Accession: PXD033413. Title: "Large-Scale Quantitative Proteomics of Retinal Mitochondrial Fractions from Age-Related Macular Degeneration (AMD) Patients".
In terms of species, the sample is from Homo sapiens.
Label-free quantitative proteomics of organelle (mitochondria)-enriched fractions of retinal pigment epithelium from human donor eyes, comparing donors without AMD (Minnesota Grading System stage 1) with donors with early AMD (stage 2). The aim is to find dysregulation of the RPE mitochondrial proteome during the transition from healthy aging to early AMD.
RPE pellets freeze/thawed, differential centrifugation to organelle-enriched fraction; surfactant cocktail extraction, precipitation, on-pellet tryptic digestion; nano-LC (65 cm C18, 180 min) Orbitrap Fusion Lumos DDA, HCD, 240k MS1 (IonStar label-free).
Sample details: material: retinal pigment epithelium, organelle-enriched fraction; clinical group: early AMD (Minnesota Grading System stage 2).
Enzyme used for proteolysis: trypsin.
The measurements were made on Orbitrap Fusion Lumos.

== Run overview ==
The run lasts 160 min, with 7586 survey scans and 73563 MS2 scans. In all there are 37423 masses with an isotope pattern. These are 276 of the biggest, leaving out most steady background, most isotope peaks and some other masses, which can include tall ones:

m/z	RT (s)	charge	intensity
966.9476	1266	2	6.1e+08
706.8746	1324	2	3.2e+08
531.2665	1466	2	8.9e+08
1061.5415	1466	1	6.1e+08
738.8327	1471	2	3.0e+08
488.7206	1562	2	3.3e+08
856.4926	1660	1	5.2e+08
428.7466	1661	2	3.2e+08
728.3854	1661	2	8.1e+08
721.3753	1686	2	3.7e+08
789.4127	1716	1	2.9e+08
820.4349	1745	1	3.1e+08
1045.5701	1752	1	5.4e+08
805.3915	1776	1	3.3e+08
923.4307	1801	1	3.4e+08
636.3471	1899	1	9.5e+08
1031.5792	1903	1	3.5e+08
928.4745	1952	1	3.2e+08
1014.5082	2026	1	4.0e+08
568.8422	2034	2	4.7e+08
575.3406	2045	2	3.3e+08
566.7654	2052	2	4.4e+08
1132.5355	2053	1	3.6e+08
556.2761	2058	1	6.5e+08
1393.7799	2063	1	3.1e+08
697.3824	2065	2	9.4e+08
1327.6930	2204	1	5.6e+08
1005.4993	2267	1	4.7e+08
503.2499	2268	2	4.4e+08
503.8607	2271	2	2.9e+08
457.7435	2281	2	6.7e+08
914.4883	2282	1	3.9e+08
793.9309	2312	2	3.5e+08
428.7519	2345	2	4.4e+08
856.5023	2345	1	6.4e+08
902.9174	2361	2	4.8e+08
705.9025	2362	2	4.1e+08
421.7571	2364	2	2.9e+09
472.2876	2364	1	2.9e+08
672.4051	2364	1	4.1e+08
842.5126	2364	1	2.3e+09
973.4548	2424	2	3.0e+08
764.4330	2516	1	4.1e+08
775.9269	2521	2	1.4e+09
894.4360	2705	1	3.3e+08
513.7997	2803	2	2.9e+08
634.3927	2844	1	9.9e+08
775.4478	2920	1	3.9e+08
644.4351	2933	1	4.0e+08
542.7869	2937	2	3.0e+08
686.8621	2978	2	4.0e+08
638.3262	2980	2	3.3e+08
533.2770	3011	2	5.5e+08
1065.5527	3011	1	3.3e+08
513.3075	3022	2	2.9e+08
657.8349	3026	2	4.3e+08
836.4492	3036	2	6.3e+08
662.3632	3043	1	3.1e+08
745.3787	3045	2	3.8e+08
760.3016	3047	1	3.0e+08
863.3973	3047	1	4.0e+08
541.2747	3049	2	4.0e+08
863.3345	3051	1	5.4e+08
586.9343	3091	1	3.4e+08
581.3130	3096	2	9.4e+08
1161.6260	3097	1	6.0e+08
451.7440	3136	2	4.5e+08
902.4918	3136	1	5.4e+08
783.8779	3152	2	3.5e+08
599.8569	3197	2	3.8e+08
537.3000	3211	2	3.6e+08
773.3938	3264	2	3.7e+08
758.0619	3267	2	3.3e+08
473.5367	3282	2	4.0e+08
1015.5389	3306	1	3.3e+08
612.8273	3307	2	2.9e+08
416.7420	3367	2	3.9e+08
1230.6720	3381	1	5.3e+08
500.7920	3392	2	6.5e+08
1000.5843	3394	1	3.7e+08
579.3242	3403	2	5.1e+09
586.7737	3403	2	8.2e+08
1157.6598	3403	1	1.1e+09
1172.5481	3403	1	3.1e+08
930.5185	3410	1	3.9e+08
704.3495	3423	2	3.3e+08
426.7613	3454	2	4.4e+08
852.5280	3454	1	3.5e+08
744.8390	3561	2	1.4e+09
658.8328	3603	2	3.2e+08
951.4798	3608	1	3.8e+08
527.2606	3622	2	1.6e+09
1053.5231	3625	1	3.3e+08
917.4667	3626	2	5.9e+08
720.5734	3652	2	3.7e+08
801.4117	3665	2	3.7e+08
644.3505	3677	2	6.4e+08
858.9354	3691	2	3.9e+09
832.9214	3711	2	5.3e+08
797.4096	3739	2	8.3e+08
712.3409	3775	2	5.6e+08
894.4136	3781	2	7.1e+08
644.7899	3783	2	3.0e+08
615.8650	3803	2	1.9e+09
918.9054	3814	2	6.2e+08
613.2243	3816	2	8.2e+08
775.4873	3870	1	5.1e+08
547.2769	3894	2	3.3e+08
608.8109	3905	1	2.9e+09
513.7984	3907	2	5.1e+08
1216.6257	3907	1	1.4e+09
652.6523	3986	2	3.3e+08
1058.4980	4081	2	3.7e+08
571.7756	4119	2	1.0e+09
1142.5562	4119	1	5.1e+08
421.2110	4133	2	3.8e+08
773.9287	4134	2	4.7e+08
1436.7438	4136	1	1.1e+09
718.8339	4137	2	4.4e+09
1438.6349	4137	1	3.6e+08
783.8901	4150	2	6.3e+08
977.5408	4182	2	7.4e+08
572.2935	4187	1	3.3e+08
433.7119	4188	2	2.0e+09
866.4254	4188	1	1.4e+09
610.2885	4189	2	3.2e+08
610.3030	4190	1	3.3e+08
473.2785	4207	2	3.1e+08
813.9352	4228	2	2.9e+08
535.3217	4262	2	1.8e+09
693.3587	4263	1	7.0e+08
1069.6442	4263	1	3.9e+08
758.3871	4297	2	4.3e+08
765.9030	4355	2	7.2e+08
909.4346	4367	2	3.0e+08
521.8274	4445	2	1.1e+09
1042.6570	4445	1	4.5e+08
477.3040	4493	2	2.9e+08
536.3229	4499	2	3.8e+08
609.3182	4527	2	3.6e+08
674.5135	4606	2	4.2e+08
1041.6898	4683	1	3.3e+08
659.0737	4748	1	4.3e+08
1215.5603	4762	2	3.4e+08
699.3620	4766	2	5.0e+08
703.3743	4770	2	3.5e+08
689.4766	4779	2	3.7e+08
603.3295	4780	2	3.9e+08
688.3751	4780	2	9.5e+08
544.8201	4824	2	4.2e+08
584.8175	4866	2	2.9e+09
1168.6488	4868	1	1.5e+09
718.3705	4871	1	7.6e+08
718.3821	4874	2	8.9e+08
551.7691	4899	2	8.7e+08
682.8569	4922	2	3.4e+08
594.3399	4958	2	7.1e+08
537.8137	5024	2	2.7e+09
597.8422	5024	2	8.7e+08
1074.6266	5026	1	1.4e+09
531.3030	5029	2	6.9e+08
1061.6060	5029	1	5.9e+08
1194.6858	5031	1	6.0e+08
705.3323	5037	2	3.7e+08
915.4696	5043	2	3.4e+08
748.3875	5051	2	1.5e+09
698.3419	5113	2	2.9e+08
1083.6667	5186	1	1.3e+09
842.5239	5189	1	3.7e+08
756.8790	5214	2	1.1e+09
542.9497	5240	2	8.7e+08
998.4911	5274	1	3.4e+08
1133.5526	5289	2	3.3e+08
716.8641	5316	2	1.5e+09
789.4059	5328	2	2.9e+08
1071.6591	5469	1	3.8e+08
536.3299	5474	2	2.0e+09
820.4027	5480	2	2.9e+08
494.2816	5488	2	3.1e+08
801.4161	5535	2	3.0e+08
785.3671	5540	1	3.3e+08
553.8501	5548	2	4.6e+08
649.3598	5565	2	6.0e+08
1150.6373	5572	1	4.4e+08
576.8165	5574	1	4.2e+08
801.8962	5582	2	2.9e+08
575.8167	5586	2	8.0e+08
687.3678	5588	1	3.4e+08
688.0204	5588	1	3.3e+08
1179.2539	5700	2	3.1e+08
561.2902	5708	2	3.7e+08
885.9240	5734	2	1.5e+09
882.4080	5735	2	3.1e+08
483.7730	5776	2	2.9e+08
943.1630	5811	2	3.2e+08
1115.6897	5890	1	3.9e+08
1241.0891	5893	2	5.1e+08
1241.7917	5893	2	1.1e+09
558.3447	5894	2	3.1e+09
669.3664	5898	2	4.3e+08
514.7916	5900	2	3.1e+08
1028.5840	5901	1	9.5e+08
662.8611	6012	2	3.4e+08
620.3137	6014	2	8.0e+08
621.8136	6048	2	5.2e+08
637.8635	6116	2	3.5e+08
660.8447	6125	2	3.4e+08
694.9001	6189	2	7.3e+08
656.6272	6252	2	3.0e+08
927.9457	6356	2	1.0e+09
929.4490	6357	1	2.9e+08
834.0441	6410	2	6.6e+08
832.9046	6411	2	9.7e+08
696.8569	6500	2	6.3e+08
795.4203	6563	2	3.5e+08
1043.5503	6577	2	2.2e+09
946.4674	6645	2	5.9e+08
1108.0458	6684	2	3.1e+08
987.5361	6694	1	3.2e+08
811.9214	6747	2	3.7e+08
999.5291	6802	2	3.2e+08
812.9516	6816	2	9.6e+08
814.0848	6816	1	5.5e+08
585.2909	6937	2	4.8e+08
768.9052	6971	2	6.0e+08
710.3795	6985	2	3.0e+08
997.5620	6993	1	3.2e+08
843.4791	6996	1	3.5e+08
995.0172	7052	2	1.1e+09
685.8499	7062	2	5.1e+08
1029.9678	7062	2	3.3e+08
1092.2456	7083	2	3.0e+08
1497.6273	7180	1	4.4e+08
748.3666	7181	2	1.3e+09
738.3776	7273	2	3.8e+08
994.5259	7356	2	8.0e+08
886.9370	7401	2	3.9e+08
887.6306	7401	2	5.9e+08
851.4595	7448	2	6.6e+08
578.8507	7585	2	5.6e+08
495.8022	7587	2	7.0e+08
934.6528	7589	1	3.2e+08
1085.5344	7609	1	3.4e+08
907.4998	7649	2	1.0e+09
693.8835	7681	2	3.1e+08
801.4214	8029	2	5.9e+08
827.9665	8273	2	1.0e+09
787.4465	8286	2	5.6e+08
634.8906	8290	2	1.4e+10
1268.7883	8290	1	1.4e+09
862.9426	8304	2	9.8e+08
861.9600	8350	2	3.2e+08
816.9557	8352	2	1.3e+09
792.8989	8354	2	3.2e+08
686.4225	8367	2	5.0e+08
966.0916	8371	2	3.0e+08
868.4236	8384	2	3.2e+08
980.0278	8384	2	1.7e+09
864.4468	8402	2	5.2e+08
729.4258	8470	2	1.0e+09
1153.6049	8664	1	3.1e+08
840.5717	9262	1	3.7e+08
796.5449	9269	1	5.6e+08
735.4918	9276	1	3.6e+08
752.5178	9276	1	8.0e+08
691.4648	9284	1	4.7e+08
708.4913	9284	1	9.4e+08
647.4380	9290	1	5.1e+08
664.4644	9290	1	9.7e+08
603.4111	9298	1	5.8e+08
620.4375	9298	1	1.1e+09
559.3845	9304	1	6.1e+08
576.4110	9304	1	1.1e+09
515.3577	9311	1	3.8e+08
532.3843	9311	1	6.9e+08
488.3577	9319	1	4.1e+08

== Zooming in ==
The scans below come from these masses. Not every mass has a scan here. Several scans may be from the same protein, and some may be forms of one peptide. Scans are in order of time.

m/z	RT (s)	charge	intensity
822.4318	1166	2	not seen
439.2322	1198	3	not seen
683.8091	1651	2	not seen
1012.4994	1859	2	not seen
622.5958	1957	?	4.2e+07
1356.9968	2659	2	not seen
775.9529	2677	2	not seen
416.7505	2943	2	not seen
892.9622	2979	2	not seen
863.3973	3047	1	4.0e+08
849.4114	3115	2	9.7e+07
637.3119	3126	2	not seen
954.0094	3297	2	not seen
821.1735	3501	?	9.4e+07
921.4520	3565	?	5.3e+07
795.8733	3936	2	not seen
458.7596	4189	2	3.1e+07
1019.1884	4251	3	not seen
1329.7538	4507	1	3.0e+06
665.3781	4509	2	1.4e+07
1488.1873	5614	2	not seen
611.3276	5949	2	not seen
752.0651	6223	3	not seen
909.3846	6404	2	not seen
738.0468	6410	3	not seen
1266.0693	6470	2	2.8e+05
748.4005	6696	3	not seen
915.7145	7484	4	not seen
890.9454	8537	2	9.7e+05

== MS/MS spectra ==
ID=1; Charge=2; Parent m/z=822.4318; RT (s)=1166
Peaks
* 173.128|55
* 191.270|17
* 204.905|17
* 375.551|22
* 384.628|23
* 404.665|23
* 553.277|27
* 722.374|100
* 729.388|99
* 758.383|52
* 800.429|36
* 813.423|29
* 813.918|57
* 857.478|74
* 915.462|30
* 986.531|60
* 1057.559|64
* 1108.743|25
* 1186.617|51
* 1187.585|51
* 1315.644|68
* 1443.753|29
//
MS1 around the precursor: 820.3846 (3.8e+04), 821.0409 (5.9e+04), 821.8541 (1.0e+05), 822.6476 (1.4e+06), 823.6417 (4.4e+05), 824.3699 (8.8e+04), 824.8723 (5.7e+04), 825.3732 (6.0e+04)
Assignment: TVKEEAEKPEREAK
Match confidence: 99%
Not ruled out: -
Fragment assignments: 173.128: a_2; 722.374: y_12++; 729.388: y_6; 813.423: p-H2O++; 813.918: p-NH3++; 857.478: y_7; 915.462: b_8; 986.531: y_8; 1057.559: y_9; 1186.617: y_10; 1315.644: y_11; 1443.753: y_12

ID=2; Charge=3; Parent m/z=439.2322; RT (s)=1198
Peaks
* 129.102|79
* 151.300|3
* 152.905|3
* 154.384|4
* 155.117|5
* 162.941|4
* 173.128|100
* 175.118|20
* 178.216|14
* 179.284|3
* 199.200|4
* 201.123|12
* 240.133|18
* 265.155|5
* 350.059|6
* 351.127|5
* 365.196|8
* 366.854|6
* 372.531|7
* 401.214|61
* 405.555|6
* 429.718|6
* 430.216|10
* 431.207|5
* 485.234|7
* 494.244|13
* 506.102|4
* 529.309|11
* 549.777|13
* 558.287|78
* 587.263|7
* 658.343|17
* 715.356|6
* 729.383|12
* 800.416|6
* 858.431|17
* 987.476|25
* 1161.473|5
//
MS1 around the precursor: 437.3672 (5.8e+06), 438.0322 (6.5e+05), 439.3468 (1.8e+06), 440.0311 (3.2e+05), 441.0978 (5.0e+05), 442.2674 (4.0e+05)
Relative to scan 1, the neutral mass is about 328.17 Da lighter. Shifted by that mass: scan 1's y_6 to 401.214 (y_3 here), y_7 to 529.309 (y_4 here), y_9 to 729.383 (y_6 here), y_10 to 858.431 (y_7 here), y_11 to 987.476 (y_8 here).
Assignment: TVKEEAEKPER
Match confidence: 99%
Not ruled out: -
Fragment assignments: 173.128: a_2; 175.118: y_1; 201.123: b_2; 265.155: y_4++; 365.196: y_6++; 401.214: y_3; 429.718: y_7++; 485.234: y_8-H2O++; 494.244: y_8++; 529.309: y_4; 549.777: y_9-NH3++; 558.287: y_9++; 658.343: b_6; 729.383: y_6; 858.431: y_7; 987.476: y_8

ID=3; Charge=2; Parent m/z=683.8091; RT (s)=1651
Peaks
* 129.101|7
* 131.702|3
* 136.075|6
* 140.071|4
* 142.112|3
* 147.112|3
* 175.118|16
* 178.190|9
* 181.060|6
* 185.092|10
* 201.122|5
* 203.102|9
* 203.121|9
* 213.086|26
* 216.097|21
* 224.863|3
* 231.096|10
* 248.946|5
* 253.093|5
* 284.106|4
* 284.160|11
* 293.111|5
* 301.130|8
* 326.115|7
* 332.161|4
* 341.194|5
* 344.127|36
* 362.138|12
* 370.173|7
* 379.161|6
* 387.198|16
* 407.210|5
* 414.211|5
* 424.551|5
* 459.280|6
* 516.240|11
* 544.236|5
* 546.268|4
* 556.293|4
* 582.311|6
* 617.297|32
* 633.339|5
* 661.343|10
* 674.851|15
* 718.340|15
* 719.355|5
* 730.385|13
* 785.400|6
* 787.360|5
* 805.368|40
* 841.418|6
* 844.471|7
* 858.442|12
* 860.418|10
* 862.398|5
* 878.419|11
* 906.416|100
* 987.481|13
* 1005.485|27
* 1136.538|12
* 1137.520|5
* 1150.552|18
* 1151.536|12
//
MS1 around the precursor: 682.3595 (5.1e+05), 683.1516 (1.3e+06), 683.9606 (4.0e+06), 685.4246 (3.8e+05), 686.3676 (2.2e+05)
Assignment: ETMVTSTTEPS[Formyl]R
Match confidence: 90%
Not ruled out: -
Fragment assignments: 175.118: y_1; 201.122: internal VT; 203.102: a_2; 213.086: b_2-H2O; 231.096: b_2; 344.127: b_3-H2O; 362.138: b_3; 370.173: y_3-NH3; 387.198: y_3; 516.240: y_4; 718.340: y_6; 787.360: y_7-H2O; 805.368: y_7; 906.416: y_8; 987.481: y_9-H2O; 1005.485: y_9

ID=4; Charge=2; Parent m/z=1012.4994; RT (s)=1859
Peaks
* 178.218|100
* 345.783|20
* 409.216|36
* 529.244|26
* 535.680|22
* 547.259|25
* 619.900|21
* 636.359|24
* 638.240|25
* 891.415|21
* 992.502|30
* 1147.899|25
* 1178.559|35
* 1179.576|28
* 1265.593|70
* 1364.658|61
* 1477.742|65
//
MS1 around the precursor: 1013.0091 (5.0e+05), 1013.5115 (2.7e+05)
Assignment: MSQSIIVSGESGAGKTENTK
Match confidence: 90%
Not ruled out: -
Fragment assignments: 529.244: b_5-H2O; 992.502: y_10; 1178.559: y_12; 1265.593: y_13; 1364.658: y_14; 1477.742: y_15

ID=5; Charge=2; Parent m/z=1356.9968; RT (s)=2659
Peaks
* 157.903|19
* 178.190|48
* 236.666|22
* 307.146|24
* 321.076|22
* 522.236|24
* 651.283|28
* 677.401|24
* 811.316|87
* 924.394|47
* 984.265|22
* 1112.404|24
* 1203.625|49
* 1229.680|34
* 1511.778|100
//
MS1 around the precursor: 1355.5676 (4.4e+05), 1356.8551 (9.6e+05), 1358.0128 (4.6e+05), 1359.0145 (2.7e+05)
Assignment: GVC[Carbamidomethyl]DC[Carbamidomethyl]C[Carbamidomethyl]DGTDEYNSGVIC[Carbamidomethyl]ENTC[Carbamidomethyl]K
Match confidence: 60%
Not ruled out: -
Fragment assignments: 307.146: y_2; 522.236: y_4; 651.283: y_5; 811.316: y_6; 924.394: y_7

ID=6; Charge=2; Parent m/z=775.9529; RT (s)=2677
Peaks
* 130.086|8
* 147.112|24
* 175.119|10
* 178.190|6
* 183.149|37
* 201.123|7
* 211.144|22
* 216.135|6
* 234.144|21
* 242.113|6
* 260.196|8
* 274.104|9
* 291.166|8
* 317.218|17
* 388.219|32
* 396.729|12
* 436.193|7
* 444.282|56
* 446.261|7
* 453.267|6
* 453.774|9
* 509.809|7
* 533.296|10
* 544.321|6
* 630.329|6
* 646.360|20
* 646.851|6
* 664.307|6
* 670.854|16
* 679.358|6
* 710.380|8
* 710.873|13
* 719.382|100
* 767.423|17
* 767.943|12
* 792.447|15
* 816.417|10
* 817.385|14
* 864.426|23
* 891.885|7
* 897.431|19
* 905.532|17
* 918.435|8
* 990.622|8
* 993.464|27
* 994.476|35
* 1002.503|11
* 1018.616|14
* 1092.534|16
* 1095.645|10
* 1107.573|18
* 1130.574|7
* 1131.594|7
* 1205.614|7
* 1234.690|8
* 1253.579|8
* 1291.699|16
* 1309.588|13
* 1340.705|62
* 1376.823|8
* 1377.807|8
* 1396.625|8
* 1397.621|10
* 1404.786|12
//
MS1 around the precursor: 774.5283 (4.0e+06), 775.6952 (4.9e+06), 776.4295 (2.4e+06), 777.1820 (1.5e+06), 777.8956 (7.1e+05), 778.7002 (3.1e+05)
Assignment: RVHNATLILSEGLK
Match confidence: 99%
Not ruled out: -
Fragment assignments: 130.086: y_1-NH3; 147.112: y_1; 260.196: y_2; 274.104: internal SEG; 317.218: y_3; 388.219: b_7-NH3++; 396.729: b_7++; 446.261: y_4; 453.267: b_8++; 509.809: b_9++; 533.296: y_5; 544.321: b_10-H2O++; 646.360: b_12++; 679.358: b_6; 792.447: b_7; 905.532: b_8; 990.622: a_9; 1018.616: b_9; 1234.690: b_11; 1291.699: b_12; 1404.786: b_13
Probable second peptide in the scan: GPSGC[Carbamidomethyl]VESLEVTC[Carbamidomethyl]R (2+), giving 175.119: y_1; 242.113: b_3; 436.193: y_3; 664.307: y_5; 864.426: y_7; 993.464: y_8; 1092.534: y_9; 1309.588: y_11; 1396.625: y_12

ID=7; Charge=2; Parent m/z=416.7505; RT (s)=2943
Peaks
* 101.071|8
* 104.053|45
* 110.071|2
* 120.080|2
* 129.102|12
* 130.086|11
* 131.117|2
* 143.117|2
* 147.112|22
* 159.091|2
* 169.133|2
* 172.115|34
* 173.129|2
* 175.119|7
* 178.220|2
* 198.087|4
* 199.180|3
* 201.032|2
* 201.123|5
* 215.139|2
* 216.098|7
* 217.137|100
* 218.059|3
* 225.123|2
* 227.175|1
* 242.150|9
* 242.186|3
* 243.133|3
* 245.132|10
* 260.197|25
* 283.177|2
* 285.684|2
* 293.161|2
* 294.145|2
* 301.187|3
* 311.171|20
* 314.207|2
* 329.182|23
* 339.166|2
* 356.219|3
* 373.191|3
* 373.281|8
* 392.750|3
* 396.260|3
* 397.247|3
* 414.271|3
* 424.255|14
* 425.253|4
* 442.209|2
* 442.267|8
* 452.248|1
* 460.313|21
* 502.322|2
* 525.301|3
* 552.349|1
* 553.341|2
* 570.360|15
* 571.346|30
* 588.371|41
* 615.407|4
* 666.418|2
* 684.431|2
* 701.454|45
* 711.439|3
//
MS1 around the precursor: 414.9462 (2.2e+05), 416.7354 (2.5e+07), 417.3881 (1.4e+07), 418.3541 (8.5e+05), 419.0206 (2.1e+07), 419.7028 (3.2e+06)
Assignment: MLQSLLK
Match confidence: 90%
Not ruled out: MLQSIIK [5%]
Leucine and isoleucine cannot be told apart here.
Fragment assignments (best match): 101.071: immonium Q; 104.053: immonium M; 129.102: y_1-H2O; 130.086: y_1-NH3; 147.112: y_1; 173.129: internal SL-CO; 198.087: internal QS-H2O; 199.180: internal LL-CO; 201.123: internal SL; 216.098: internal QS; 217.137: a_2; 227.175: internal LL; 242.150: internal LQ; 242.186: y_2-H2O; 245.132: b_2; 260.197: y_2; 285.684: y_5-H2O++; 311.171: internal LQS-H2O; 314.207: internal SLL; 329.182: internal LQS; 373.191: b_3; 373.281: y_3; 442.209: b_4-H2O; 442.267: internal LQSL; 460.313: y_4; 570.360: y_5-H2O; 571.346: y_5-NH3; 588.371: y_5; 684.431: y_6-NH3; 701.454: y_6

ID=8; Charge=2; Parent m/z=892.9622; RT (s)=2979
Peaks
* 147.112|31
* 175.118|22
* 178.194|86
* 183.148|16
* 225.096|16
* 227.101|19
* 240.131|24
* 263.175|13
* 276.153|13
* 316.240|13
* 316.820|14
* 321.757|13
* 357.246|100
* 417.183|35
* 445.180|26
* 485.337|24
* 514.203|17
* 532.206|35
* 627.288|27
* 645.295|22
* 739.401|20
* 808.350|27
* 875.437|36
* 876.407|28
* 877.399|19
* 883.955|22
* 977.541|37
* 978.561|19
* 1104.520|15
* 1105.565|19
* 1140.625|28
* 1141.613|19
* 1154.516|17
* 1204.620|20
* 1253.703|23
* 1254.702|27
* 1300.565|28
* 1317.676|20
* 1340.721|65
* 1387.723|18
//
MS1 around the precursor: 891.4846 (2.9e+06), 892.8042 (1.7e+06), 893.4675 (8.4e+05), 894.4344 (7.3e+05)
Assignment: GSYHSLYYSIEKPLK
Match confidence: 99%
Not ruled out: -
Fragment assignments: 147.112: y_1; 225.096: internal HS; 357.246: y_3; 417.183: a_4; 445.180: b_4; 485.337: y_4; 514.203: b_5-H2O; 532.206: b_5; 627.288: b_6-H2O; 645.295: b_6; 739.401: y_12++; 808.350: b_7; 883.955: p-H2O++; 977.541: y_8; 1140.625: y_9; 1253.703: y_10; 1254.702: y_10 M+1; 1300.565: b_11; 1340.721: y_11

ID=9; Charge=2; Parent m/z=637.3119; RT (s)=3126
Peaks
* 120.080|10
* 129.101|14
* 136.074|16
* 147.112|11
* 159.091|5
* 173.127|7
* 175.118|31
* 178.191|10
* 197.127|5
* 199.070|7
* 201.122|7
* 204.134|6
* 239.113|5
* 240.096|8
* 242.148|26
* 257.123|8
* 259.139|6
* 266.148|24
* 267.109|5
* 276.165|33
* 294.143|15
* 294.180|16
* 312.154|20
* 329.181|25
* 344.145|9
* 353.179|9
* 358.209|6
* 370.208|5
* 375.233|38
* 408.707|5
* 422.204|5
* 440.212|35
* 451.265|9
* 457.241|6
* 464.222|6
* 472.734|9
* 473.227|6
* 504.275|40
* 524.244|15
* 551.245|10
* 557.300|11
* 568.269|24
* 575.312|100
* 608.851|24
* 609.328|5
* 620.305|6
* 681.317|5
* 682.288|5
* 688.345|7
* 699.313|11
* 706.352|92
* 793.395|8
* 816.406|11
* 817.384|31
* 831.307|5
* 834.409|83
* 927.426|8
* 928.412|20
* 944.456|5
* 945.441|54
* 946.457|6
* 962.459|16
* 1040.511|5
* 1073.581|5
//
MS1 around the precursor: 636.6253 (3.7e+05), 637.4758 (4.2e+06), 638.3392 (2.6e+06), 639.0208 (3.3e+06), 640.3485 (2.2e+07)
Assignment: [Glu->pyro-Glu]-ESLQQMAEVTR
Match confidence: 75%
Not ruled out: -
Fragment assignments: 173.127: internal SL-CO; 175.118: y_1; 199.070: b_2; 201.122: internal SL; 242.148: internal LQ; 257.123: internal QQ; 259.139: y_2-NH3; 276.165: y_2; 294.143: b_3-H2O; 312.154: b_3; 329.181: internal SLQ; 358.209: y_3-NH3; 370.208: internal LQQ; 375.233: y_3; 408.707: y_7-H2O++; 422.204: b_4-H2O; 440.212: b_4; 457.241: internal SLQQ; 472.734: y_8-H2O++; 473.227: y_8-NH3++; 504.275: y_4; 551.245: b_5-NH3; 557.300: y_5-H2O; 568.269: b_5; 575.312: y_5; 682.288: b_6-NH3; 688.345: y_6-H2O; 699.313: b_6; 706.352: y_6; 816.406: y_7-H2O; 817.384: y_7-NH3; 834.409: y_7; 944.456: y_8-H2O; 945.441: y_8-NH3; 962.459: y_8

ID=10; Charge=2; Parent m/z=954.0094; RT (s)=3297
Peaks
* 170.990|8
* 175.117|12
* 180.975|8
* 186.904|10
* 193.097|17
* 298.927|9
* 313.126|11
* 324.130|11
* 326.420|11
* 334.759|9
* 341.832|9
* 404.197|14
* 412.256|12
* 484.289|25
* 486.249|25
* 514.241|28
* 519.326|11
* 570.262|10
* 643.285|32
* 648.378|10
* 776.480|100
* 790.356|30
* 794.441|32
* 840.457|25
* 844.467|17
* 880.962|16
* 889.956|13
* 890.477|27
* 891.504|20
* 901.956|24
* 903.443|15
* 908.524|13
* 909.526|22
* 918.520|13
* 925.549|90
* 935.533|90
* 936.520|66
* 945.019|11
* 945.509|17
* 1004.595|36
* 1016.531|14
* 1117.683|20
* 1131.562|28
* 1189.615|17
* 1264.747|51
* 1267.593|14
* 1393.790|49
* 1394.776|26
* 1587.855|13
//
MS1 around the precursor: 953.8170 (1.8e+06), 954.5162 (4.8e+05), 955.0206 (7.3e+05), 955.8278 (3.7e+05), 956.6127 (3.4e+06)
Assignment: GYVGHEFILDTRPFKK
Match confidence: 99%
Not ruled out: -
Fragment assignments: 193.097: a_2; 324.130: internal GHE; 486.249: a_5; 514.241: b_5; 519.326: y_4; 643.285: b_6; 776.480: y_6; 790.356: b_7; 794.441: y_13++; 880.962: b_15++; 891.504: y_7; 903.443: b_8; 945.019: p-H2O++; 945.509: p-NH3++; 1004.595: y_8; 1016.531: b_9; 1117.683: y_9; 1131.562: b_10; 1264.747: y_10; 1393.790: y_11; 1587.855: y_13

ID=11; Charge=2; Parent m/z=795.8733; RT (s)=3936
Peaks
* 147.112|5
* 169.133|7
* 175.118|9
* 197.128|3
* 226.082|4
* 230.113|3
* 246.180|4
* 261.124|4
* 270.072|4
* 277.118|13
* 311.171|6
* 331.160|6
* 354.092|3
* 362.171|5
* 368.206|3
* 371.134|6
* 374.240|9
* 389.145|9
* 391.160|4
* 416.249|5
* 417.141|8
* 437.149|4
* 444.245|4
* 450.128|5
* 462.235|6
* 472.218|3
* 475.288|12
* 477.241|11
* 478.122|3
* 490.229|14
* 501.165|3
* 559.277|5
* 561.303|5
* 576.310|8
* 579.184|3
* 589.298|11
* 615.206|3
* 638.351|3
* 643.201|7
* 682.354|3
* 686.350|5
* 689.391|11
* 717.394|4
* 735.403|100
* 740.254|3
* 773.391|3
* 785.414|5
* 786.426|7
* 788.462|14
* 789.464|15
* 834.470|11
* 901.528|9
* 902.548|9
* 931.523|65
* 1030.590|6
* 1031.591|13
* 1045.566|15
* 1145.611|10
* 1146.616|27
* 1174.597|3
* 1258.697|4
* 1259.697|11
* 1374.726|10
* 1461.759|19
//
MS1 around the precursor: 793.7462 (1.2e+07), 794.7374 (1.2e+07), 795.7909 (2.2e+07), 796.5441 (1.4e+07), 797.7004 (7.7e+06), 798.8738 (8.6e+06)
Assignment: D[Dehydrated]GDFENPVPYTGAVK
Match confidence: 45%
Not ruled out: DGD[Dehydrated]FENPVPYTGAVK [45%]
Same sequence; the site is what is uncertain.
Fragment assignments (best match): 147.112: y_1; 169.133: internal PV-CO; 197.128: internal PV; 230.113: internal TGA; 246.180: y_2; 261.124: internal PY; 270.072: b_3; 277.118: internal FE; 311.171: internal NPV; 362.171: internal PYT; 368.206: y_7++; 374.240: y_4; 389.145: a_4; 391.160: internal FEN; 417.141: b_4; 475.288: y_5; 490.229: internal PYTGA; 589.298: internal PYTGAV; 638.351: y_6; 643.201: b_6-NH3; 717.394: y_7-H2O; 735.403: y_7; 740.254: b_7-NH3; 834.470: y_8; 931.523: y_9; 1045.566: y_10

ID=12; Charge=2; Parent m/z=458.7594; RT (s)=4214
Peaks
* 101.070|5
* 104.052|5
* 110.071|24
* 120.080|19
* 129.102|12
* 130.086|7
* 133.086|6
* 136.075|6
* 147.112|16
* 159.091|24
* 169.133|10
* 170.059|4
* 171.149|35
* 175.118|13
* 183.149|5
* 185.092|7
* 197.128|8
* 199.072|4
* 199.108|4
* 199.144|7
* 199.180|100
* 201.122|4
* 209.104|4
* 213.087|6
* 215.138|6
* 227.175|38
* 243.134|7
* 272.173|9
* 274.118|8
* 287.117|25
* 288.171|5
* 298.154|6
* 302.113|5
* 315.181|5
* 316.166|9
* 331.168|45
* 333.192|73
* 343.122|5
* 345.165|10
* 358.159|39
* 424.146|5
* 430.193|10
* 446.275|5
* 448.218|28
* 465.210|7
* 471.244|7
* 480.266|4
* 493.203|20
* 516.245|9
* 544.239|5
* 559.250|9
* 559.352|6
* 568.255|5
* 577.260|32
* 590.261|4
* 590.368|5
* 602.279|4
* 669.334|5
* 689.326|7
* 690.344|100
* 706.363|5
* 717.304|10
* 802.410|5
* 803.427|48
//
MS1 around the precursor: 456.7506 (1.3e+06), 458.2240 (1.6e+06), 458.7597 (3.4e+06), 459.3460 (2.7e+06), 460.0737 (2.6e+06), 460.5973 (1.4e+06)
Assignment: ILIEDWK
Match confidence: 99%
Not ruled out: -
Fragment assignments: 129.102: y_1-H2O; 130.086: y_1-NH3; 147.112: y_1; 159.091: immonium W; 199.180: a_2; 215.138: internal IE-CO; 227.175: b_2; 243.134: internal IE; 274.118: internal DW-CO; 302.113: internal DW; 315.181: y_2-H2O; 316.166: y_2-NH3; 333.192: y_2; 358.159: internal IED; 448.218: y_3; 471.244: internal LIED; 544.239: internal IEDW; 559.250: y_4-H2O; 577.260: y_4; 690.344: y_5; 803.427: y_6

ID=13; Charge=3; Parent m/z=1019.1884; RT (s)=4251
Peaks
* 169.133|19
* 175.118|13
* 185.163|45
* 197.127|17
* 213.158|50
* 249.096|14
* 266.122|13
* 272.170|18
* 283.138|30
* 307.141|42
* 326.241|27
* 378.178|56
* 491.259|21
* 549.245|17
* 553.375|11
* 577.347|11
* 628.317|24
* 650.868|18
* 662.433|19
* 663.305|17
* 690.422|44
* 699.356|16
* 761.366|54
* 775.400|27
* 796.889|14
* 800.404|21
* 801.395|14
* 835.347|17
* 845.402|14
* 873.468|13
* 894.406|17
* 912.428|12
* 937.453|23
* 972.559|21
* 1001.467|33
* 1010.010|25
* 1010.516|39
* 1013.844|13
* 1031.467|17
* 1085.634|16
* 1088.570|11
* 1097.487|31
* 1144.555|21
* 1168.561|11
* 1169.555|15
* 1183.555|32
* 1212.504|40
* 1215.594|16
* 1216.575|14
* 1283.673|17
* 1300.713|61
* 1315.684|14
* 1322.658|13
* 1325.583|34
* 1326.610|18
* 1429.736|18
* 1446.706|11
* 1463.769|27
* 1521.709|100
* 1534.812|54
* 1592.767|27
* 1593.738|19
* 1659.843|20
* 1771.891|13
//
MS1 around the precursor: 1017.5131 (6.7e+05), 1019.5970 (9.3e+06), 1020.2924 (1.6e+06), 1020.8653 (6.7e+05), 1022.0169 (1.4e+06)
Assignment: unassigned

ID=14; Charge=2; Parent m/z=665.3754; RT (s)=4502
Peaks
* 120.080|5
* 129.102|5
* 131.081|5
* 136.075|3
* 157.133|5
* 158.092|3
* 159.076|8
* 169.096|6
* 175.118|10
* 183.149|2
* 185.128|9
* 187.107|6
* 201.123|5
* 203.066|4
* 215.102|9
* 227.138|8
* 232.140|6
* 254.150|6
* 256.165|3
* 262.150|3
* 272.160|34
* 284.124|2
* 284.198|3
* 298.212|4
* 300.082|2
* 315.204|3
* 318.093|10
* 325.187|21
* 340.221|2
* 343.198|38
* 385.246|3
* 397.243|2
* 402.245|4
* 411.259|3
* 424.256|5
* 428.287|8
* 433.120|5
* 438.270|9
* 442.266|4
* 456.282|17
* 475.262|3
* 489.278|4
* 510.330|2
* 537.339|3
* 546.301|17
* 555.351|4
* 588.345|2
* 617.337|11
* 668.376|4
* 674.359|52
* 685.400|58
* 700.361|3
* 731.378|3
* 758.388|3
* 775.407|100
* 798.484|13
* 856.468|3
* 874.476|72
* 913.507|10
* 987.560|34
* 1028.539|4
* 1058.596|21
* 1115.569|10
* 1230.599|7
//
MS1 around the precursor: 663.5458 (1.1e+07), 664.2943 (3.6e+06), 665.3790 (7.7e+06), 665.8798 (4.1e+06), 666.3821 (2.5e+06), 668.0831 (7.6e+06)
Assignment: SALALVTGAGSGIGR
Match confidence: 99%
Not ruled out: -
Fragment assignments: 131.081: a_2; 157.133: internal AL-CO; 158.092: y_1-NH3; 159.076: b_2; 175.118: y_1; 185.128: internal AL; 201.123: internal VT; 232.140: y_2; 254.150: b_3-H2O; 256.165: internal ALA; 272.160: b_3; 284.198: internal ALV; 298.212: internal LAL; 315.204: a_4; 325.187: b_4-H2O; 343.198: b_4; 385.246: internal ALVT; 402.245: y_4; 428.287: a_5; 438.270: b_5-H2O; 456.282: b_5; 489.278: y_5; 537.339: b_6-H2O; 546.301: y_6; 555.351: b_6; 617.337: y_7; 674.359: y_8; 775.407: y_9; 856.468: y_10-H2O; 874.476: y_10; 987.560: y_11; 1058.596: y_12

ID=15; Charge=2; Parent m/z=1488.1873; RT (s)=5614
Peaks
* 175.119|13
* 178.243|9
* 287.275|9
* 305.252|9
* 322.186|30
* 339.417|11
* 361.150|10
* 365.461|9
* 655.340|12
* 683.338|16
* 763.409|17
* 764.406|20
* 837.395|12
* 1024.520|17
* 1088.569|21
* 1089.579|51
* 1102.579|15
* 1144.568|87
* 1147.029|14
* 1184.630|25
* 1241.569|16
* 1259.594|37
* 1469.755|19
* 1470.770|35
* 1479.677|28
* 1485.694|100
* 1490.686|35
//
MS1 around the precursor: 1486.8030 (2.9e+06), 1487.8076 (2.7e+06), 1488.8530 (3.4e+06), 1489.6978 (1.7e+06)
Assignment: YKVEYPIMYSTDPEN[Deamidated]GHIFNC[Carbamidomethyl]IQR
Match confidence: 90%
Not ruled out: -
Fragment assignments: 175.119: y_1; 655.340: a_5; 683.338: b_5; 837.395: y_6; 1024.520: b_8; 1144.568: y_9; 1147.029: y_19++; 1259.594: y_10; 1479.677: p-NH3++; 1485.694: y_12; 1490.686: b_12

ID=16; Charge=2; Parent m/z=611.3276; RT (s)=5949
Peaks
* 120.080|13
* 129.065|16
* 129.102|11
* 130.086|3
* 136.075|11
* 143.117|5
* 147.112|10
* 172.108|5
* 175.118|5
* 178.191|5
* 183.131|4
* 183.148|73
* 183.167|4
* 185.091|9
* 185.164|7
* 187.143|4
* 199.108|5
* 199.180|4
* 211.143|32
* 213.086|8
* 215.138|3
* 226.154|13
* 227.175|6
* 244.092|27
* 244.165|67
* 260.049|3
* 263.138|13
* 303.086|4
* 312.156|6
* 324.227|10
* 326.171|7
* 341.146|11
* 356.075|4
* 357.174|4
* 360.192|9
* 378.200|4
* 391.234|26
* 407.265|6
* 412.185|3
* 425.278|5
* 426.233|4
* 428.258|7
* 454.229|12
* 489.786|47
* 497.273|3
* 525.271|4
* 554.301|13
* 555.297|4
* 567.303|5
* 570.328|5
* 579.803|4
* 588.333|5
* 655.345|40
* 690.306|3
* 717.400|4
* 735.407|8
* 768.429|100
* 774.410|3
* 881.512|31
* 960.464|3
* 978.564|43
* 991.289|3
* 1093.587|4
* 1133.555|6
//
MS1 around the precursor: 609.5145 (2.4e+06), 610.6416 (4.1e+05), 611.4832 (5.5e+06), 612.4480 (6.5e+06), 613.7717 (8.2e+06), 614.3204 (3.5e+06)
Assignment: AGDPILTYFPK
Match confidence: 99%
Not ruled out: -
Fragment assignments: 120.080: immonium F; 129.065: b_2; 129.102: y_1-H2O; 130.086: y_1-NH3; 136.075: immonium Y; 147.112: y_1; 183.148: internal PI-CO; 185.091: internal DP-CO; 187.143: internal LT-CO; 199.180: internal IL-CO; 211.143: internal PI; 213.086: internal DP; 215.138: internal LT; 226.154: y_2-H2O; 227.175: internal IL; 244.092: b_3; 244.165: y_2; 324.227: internal PIL; 326.171: internal DPI; 341.146: b_4; 360.192: internal LTY-H2O; 378.200: internal LTY; 391.234: y_3; 412.185: internal TYF; 425.278: internal PILT; 426.233: a_5; 454.229: b_5; 489.786: y_8++; 525.271: internal LTYF; 554.301: y_4; 655.345: y_5; 735.407: internal PILTYF; 768.429: y_6; 881.512: y_7; 978.564: y_8; 1093.587: y_9

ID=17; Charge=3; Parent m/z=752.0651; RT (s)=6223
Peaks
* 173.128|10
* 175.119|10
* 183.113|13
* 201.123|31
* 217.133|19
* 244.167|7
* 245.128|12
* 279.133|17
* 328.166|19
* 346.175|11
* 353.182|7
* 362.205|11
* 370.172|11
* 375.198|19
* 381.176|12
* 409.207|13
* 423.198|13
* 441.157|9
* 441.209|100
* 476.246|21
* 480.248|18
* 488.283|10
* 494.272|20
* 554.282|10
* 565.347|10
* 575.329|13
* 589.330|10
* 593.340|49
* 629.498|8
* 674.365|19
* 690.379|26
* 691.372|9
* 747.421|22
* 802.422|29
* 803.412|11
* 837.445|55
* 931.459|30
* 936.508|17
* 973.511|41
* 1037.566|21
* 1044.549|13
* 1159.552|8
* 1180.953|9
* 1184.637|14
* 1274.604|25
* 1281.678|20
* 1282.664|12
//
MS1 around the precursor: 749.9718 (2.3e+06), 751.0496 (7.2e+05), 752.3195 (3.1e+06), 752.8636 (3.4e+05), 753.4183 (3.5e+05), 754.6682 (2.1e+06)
Assignment: VTVHGVPGPEPFTVFTINGGTK
Match confidence: 99%
Not ruled out: -
Fragment assignments: 173.128: a_2; 183.113: b_2-H2O; 201.123: b_2; 217.133: internal PF-CO; 245.128: internal PF; 328.166: internal PFT-H2O; 346.175: internal PFT; 362.205: y_4; 381.176: internal PGPE; 476.246: y_5; 494.272: b_5; 565.347: a_6; 575.329: b_6-H2O; 589.330: y_6; 593.340: b_6; 690.379: y_7; 747.421: b_8; 837.445: y_8; 936.508: y_9; 973.511: b_10; 1037.566: y_10; 1184.637: y_11; 1281.678: y_12
Probable second peptide in the scan: EVDDLEQWIAER (2+), giving 175.119: y_1; 375.198: y_3; 488.283: y_4; 674.365: y_5; 802.422: y_6; 931.459: y_7; 1044.549: y_8; 1274.604: y_10

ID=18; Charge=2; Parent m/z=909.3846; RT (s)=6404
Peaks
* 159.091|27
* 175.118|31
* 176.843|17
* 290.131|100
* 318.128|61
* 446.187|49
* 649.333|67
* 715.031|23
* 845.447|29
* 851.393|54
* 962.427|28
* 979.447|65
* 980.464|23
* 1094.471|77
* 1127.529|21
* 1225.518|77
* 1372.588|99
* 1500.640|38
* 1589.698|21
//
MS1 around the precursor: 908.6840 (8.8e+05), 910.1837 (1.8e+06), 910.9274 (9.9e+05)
Assignment: MWQFMDQSDIETMR
Match confidence: 99%
Not ruled out: -
Fragment assignments: 159.091: immonium W; 175.118: y_1; 290.131: a_2; 318.128: b_2; 446.187: b_3; 649.333: y_5; 851.393: y_7; 962.427: y_8-NH3; 979.447: y_8; 1094.471: y_9; 1225.518: y_10; 1372.588: y_11; 1500.640: y_12

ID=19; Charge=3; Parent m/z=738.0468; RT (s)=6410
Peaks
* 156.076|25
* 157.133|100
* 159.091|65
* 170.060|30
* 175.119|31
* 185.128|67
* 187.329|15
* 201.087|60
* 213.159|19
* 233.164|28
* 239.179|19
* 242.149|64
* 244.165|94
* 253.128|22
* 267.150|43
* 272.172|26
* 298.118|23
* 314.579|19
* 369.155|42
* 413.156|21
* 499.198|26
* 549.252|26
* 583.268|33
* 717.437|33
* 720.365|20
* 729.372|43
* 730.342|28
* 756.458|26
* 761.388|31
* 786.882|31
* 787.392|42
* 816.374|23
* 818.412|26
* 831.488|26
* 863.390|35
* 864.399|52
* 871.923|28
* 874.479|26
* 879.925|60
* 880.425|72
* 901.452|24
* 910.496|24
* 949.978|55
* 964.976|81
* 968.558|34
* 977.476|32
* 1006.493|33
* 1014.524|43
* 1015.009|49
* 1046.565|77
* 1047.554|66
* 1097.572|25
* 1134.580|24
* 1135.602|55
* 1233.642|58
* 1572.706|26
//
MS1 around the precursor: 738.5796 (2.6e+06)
Assignment: ALVGLWDSC[Carbamidomethyl]LEHNLRPFGK
Match confidence: 99%
Not ruled out: -
Fragment assignments: 157.133: a_2; 159.091: immonium W; 185.128: b_2; 717.437: y_6; 720.365: y_12-H2O++; 729.372: y_12++; 786.882: y_13++; 831.488: y_7; 879.925: y_14++; 880.425: y_14++ M+1; 964.976: y_16++; 968.558: y_8; 1014.524: y_17++; 1097.572: y_9

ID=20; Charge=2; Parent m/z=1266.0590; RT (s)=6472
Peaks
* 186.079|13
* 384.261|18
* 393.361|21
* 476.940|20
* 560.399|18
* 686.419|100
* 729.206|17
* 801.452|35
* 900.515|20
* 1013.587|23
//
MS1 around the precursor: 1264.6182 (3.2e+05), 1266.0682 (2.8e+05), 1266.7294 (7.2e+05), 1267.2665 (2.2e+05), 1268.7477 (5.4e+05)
Assignment: SGDPEEEEEEEEELVDPLTTVR
Match confidence: 60%
Not ruled out: -
Fragment assignments: 686.419: y_6; 801.452: y_7; 900.515: y_8; 1013.587: y_9

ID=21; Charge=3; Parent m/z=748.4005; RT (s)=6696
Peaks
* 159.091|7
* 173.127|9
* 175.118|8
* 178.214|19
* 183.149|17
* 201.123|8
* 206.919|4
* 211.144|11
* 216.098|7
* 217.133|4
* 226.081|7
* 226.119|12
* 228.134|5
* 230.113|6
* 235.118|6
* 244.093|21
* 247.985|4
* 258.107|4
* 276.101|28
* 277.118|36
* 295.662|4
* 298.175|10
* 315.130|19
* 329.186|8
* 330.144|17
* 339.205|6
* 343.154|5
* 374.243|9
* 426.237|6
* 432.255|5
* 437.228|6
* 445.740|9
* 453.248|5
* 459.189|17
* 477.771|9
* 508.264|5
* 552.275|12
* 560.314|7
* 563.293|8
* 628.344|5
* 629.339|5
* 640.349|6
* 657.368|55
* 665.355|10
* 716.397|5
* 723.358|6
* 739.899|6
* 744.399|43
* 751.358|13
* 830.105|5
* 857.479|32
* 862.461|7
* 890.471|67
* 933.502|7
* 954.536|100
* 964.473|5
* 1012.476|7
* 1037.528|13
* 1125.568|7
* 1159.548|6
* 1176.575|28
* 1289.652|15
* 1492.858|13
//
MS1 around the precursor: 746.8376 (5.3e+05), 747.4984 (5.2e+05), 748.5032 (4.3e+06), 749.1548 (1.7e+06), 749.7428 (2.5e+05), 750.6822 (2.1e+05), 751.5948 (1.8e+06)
Assignment: NEALWHPTLNLPLSPQGTVR
Match confidence: 99%
Not ruled out: -
Fragment assignments: 159.091: immonium W; 173.127: internal LS-CO; 175.118: y_1; 183.149: internal LP-CO; 201.123: internal LS; 211.144: internal LP; 216.098: a_2; 226.081: b_2-H2O; 226.119: internal PQ; 228.134: internal LN; 235.118: internal HP; 244.093: b_2; 298.175: internal PLS; 315.130: b_3; 329.186: y_6++; 426.237: internal PTLN; 432.255: y_4; 437.228: internal LWH; 477.771: y_9++; 508.264: internal ALWH; 560.314: y_5; 640.349: y_6-NH3; 657.368: y_6; 723.358: a_6; 744.399: y_7; 751.358: b_6; 857.479: y_8; 954.536: y_9; 1159.548: b_10-NH3; 1176.575: b_10; 1289.652: b_11; 1492.858: y_14

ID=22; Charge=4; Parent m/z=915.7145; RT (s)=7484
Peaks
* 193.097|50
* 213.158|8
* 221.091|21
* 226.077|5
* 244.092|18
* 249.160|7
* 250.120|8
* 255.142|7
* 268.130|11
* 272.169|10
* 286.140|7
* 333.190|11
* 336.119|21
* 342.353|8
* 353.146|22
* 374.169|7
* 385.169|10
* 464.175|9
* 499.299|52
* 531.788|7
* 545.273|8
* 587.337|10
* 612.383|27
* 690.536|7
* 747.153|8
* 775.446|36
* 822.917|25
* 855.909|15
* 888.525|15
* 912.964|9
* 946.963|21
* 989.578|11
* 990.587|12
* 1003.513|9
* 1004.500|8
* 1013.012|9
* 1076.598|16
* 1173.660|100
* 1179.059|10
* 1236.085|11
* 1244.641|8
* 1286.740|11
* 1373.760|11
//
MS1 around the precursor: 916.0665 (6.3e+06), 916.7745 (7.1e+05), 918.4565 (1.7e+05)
Assignment: unknown

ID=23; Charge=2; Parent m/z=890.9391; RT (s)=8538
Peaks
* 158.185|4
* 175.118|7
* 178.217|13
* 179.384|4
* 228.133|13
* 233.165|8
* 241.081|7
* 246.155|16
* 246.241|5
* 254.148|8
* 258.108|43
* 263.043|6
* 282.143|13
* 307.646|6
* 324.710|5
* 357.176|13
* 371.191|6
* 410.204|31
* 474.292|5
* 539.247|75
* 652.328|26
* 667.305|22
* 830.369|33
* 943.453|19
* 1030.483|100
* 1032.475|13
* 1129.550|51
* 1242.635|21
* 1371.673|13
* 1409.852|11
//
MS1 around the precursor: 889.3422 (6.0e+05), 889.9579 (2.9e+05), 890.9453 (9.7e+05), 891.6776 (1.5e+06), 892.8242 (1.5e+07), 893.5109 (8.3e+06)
Assignment: [Gln->pyro-Glu]-QAVQELVSLYYEEAR
Match confidence: 99%
Not ruled out: -
Fragment assignments: 175.118: y_1; 228.133: internal VQ; 246.155: y_2; 254.148: a_3; 258.108: internal QE; 282.143: b_3; 357.176: internal VQE; 371.191: internal QEL; 410.204: b_4; 539.247: b_5; 652.328: b_6; 667.305: y_5; 830.369: y_6; 943.453: y_7; 1030.483: y_8; 1129.550: y_9; 1242.635: y_10; 1371.673: y_11

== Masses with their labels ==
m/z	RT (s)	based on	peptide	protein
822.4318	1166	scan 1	TVKEEAEKPEREAK	PRKCSH
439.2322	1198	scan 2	TVKEEAEKPER	PRKCSH
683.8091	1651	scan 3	ETMVTSTTEPS[Formyl]R	PRKCSH
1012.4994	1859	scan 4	MSQSIIVSGESGAGKTENTK	MYO6
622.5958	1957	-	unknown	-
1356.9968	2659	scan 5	GVC[Carbamidomethyl]DC[Carbamidomethyl]C[Carbamidomethyl]DGTDEYNSGVIC[Carbamidomethyl]ENTC[Carbamidomethyl]K (uncertain)	PRKCSH, if the peptide is right
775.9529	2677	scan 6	RVHNATLILSEGLK	GLDC
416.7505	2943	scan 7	MLQSLLK	MYO6 (or a close relative)
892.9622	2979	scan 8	GSYHSLYYSIEKPLK	HACD2
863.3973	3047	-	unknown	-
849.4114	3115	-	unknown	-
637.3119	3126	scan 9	[Glu->pyro-Glu]-ESLQQMAEVTR (uncertain)	PRKCSH, if the peptide is right
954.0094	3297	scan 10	GYVGHEFILDTRPFKK	GLDC
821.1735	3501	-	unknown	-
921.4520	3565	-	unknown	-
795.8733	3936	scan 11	D[Dehydrated]GDFENPVPYTGAVK (site uncertain)	ERP29
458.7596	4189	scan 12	ILIEDWK	PRKCSH
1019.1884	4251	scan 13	unknown	-
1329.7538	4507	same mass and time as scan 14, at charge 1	SALALVTGAGSGIGR	HSD17B8
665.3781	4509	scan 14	SALALVTGAGSGIGR	HSD17B8
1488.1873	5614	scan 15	YKVEYPIMYSTDPEN[Deamidated]GHIFNC[Carbamidomethyl]IQR	MGST3
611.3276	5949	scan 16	AGDPILTYFPK	TCTN3
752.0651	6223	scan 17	VTVHGVPGPEPFTVFTINGGTK	PLCE1
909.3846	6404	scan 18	MWQFMDQSDIETMR	PLCE1
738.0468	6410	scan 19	ALVGLWDSC[Carbamidomethyl]LEHNLRPFGK	VEPH1
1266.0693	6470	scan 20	SGDPEEEEEEEEELVDPLTTVR (uncertain)	UQCRH (or a close relative), if the peptide is right
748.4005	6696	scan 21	NEALWHPTLNLPLSPQGTVR	TAPBPL
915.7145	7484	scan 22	unknown	-
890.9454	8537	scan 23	[Gln->pyro-Glu]-QAVQELVSLYYEEAR	NAGLU

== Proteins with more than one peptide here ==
- Scans 1, 2, 3 and 12: 4 peptides of Glucosidase 2 subunit beta (PRKCSH, P14314). These scans cover residues 143-149, 178-191 and 488-499 of its 528 residues. Scans 5 and 9 may belong here too.
- Scans 4 and 7: 2 peptides of Unconventional myosin-VI (MYO6, Q9UM54). These scans cover residues 143-162 and 1288-1294 of its 1294 residues. 1 of the peptides could also come from a close relative.
- Scans 6 and 10: 2 peptides of Glycine dehydrogenase (decarboxylating), mitochondrial (GLDC, P23378). These scans cover residues 410-423 and 857-872 of its 1020 residues.
- Scans 17 and 18: 2 peptides of 1-phosphatidylinositol 4,5-bisphosphate phosphodiesterase epsilon-1 (PLCE1, Q9P212). These scans cover residues 659-672 and 2016-2037 of its 2302 residues.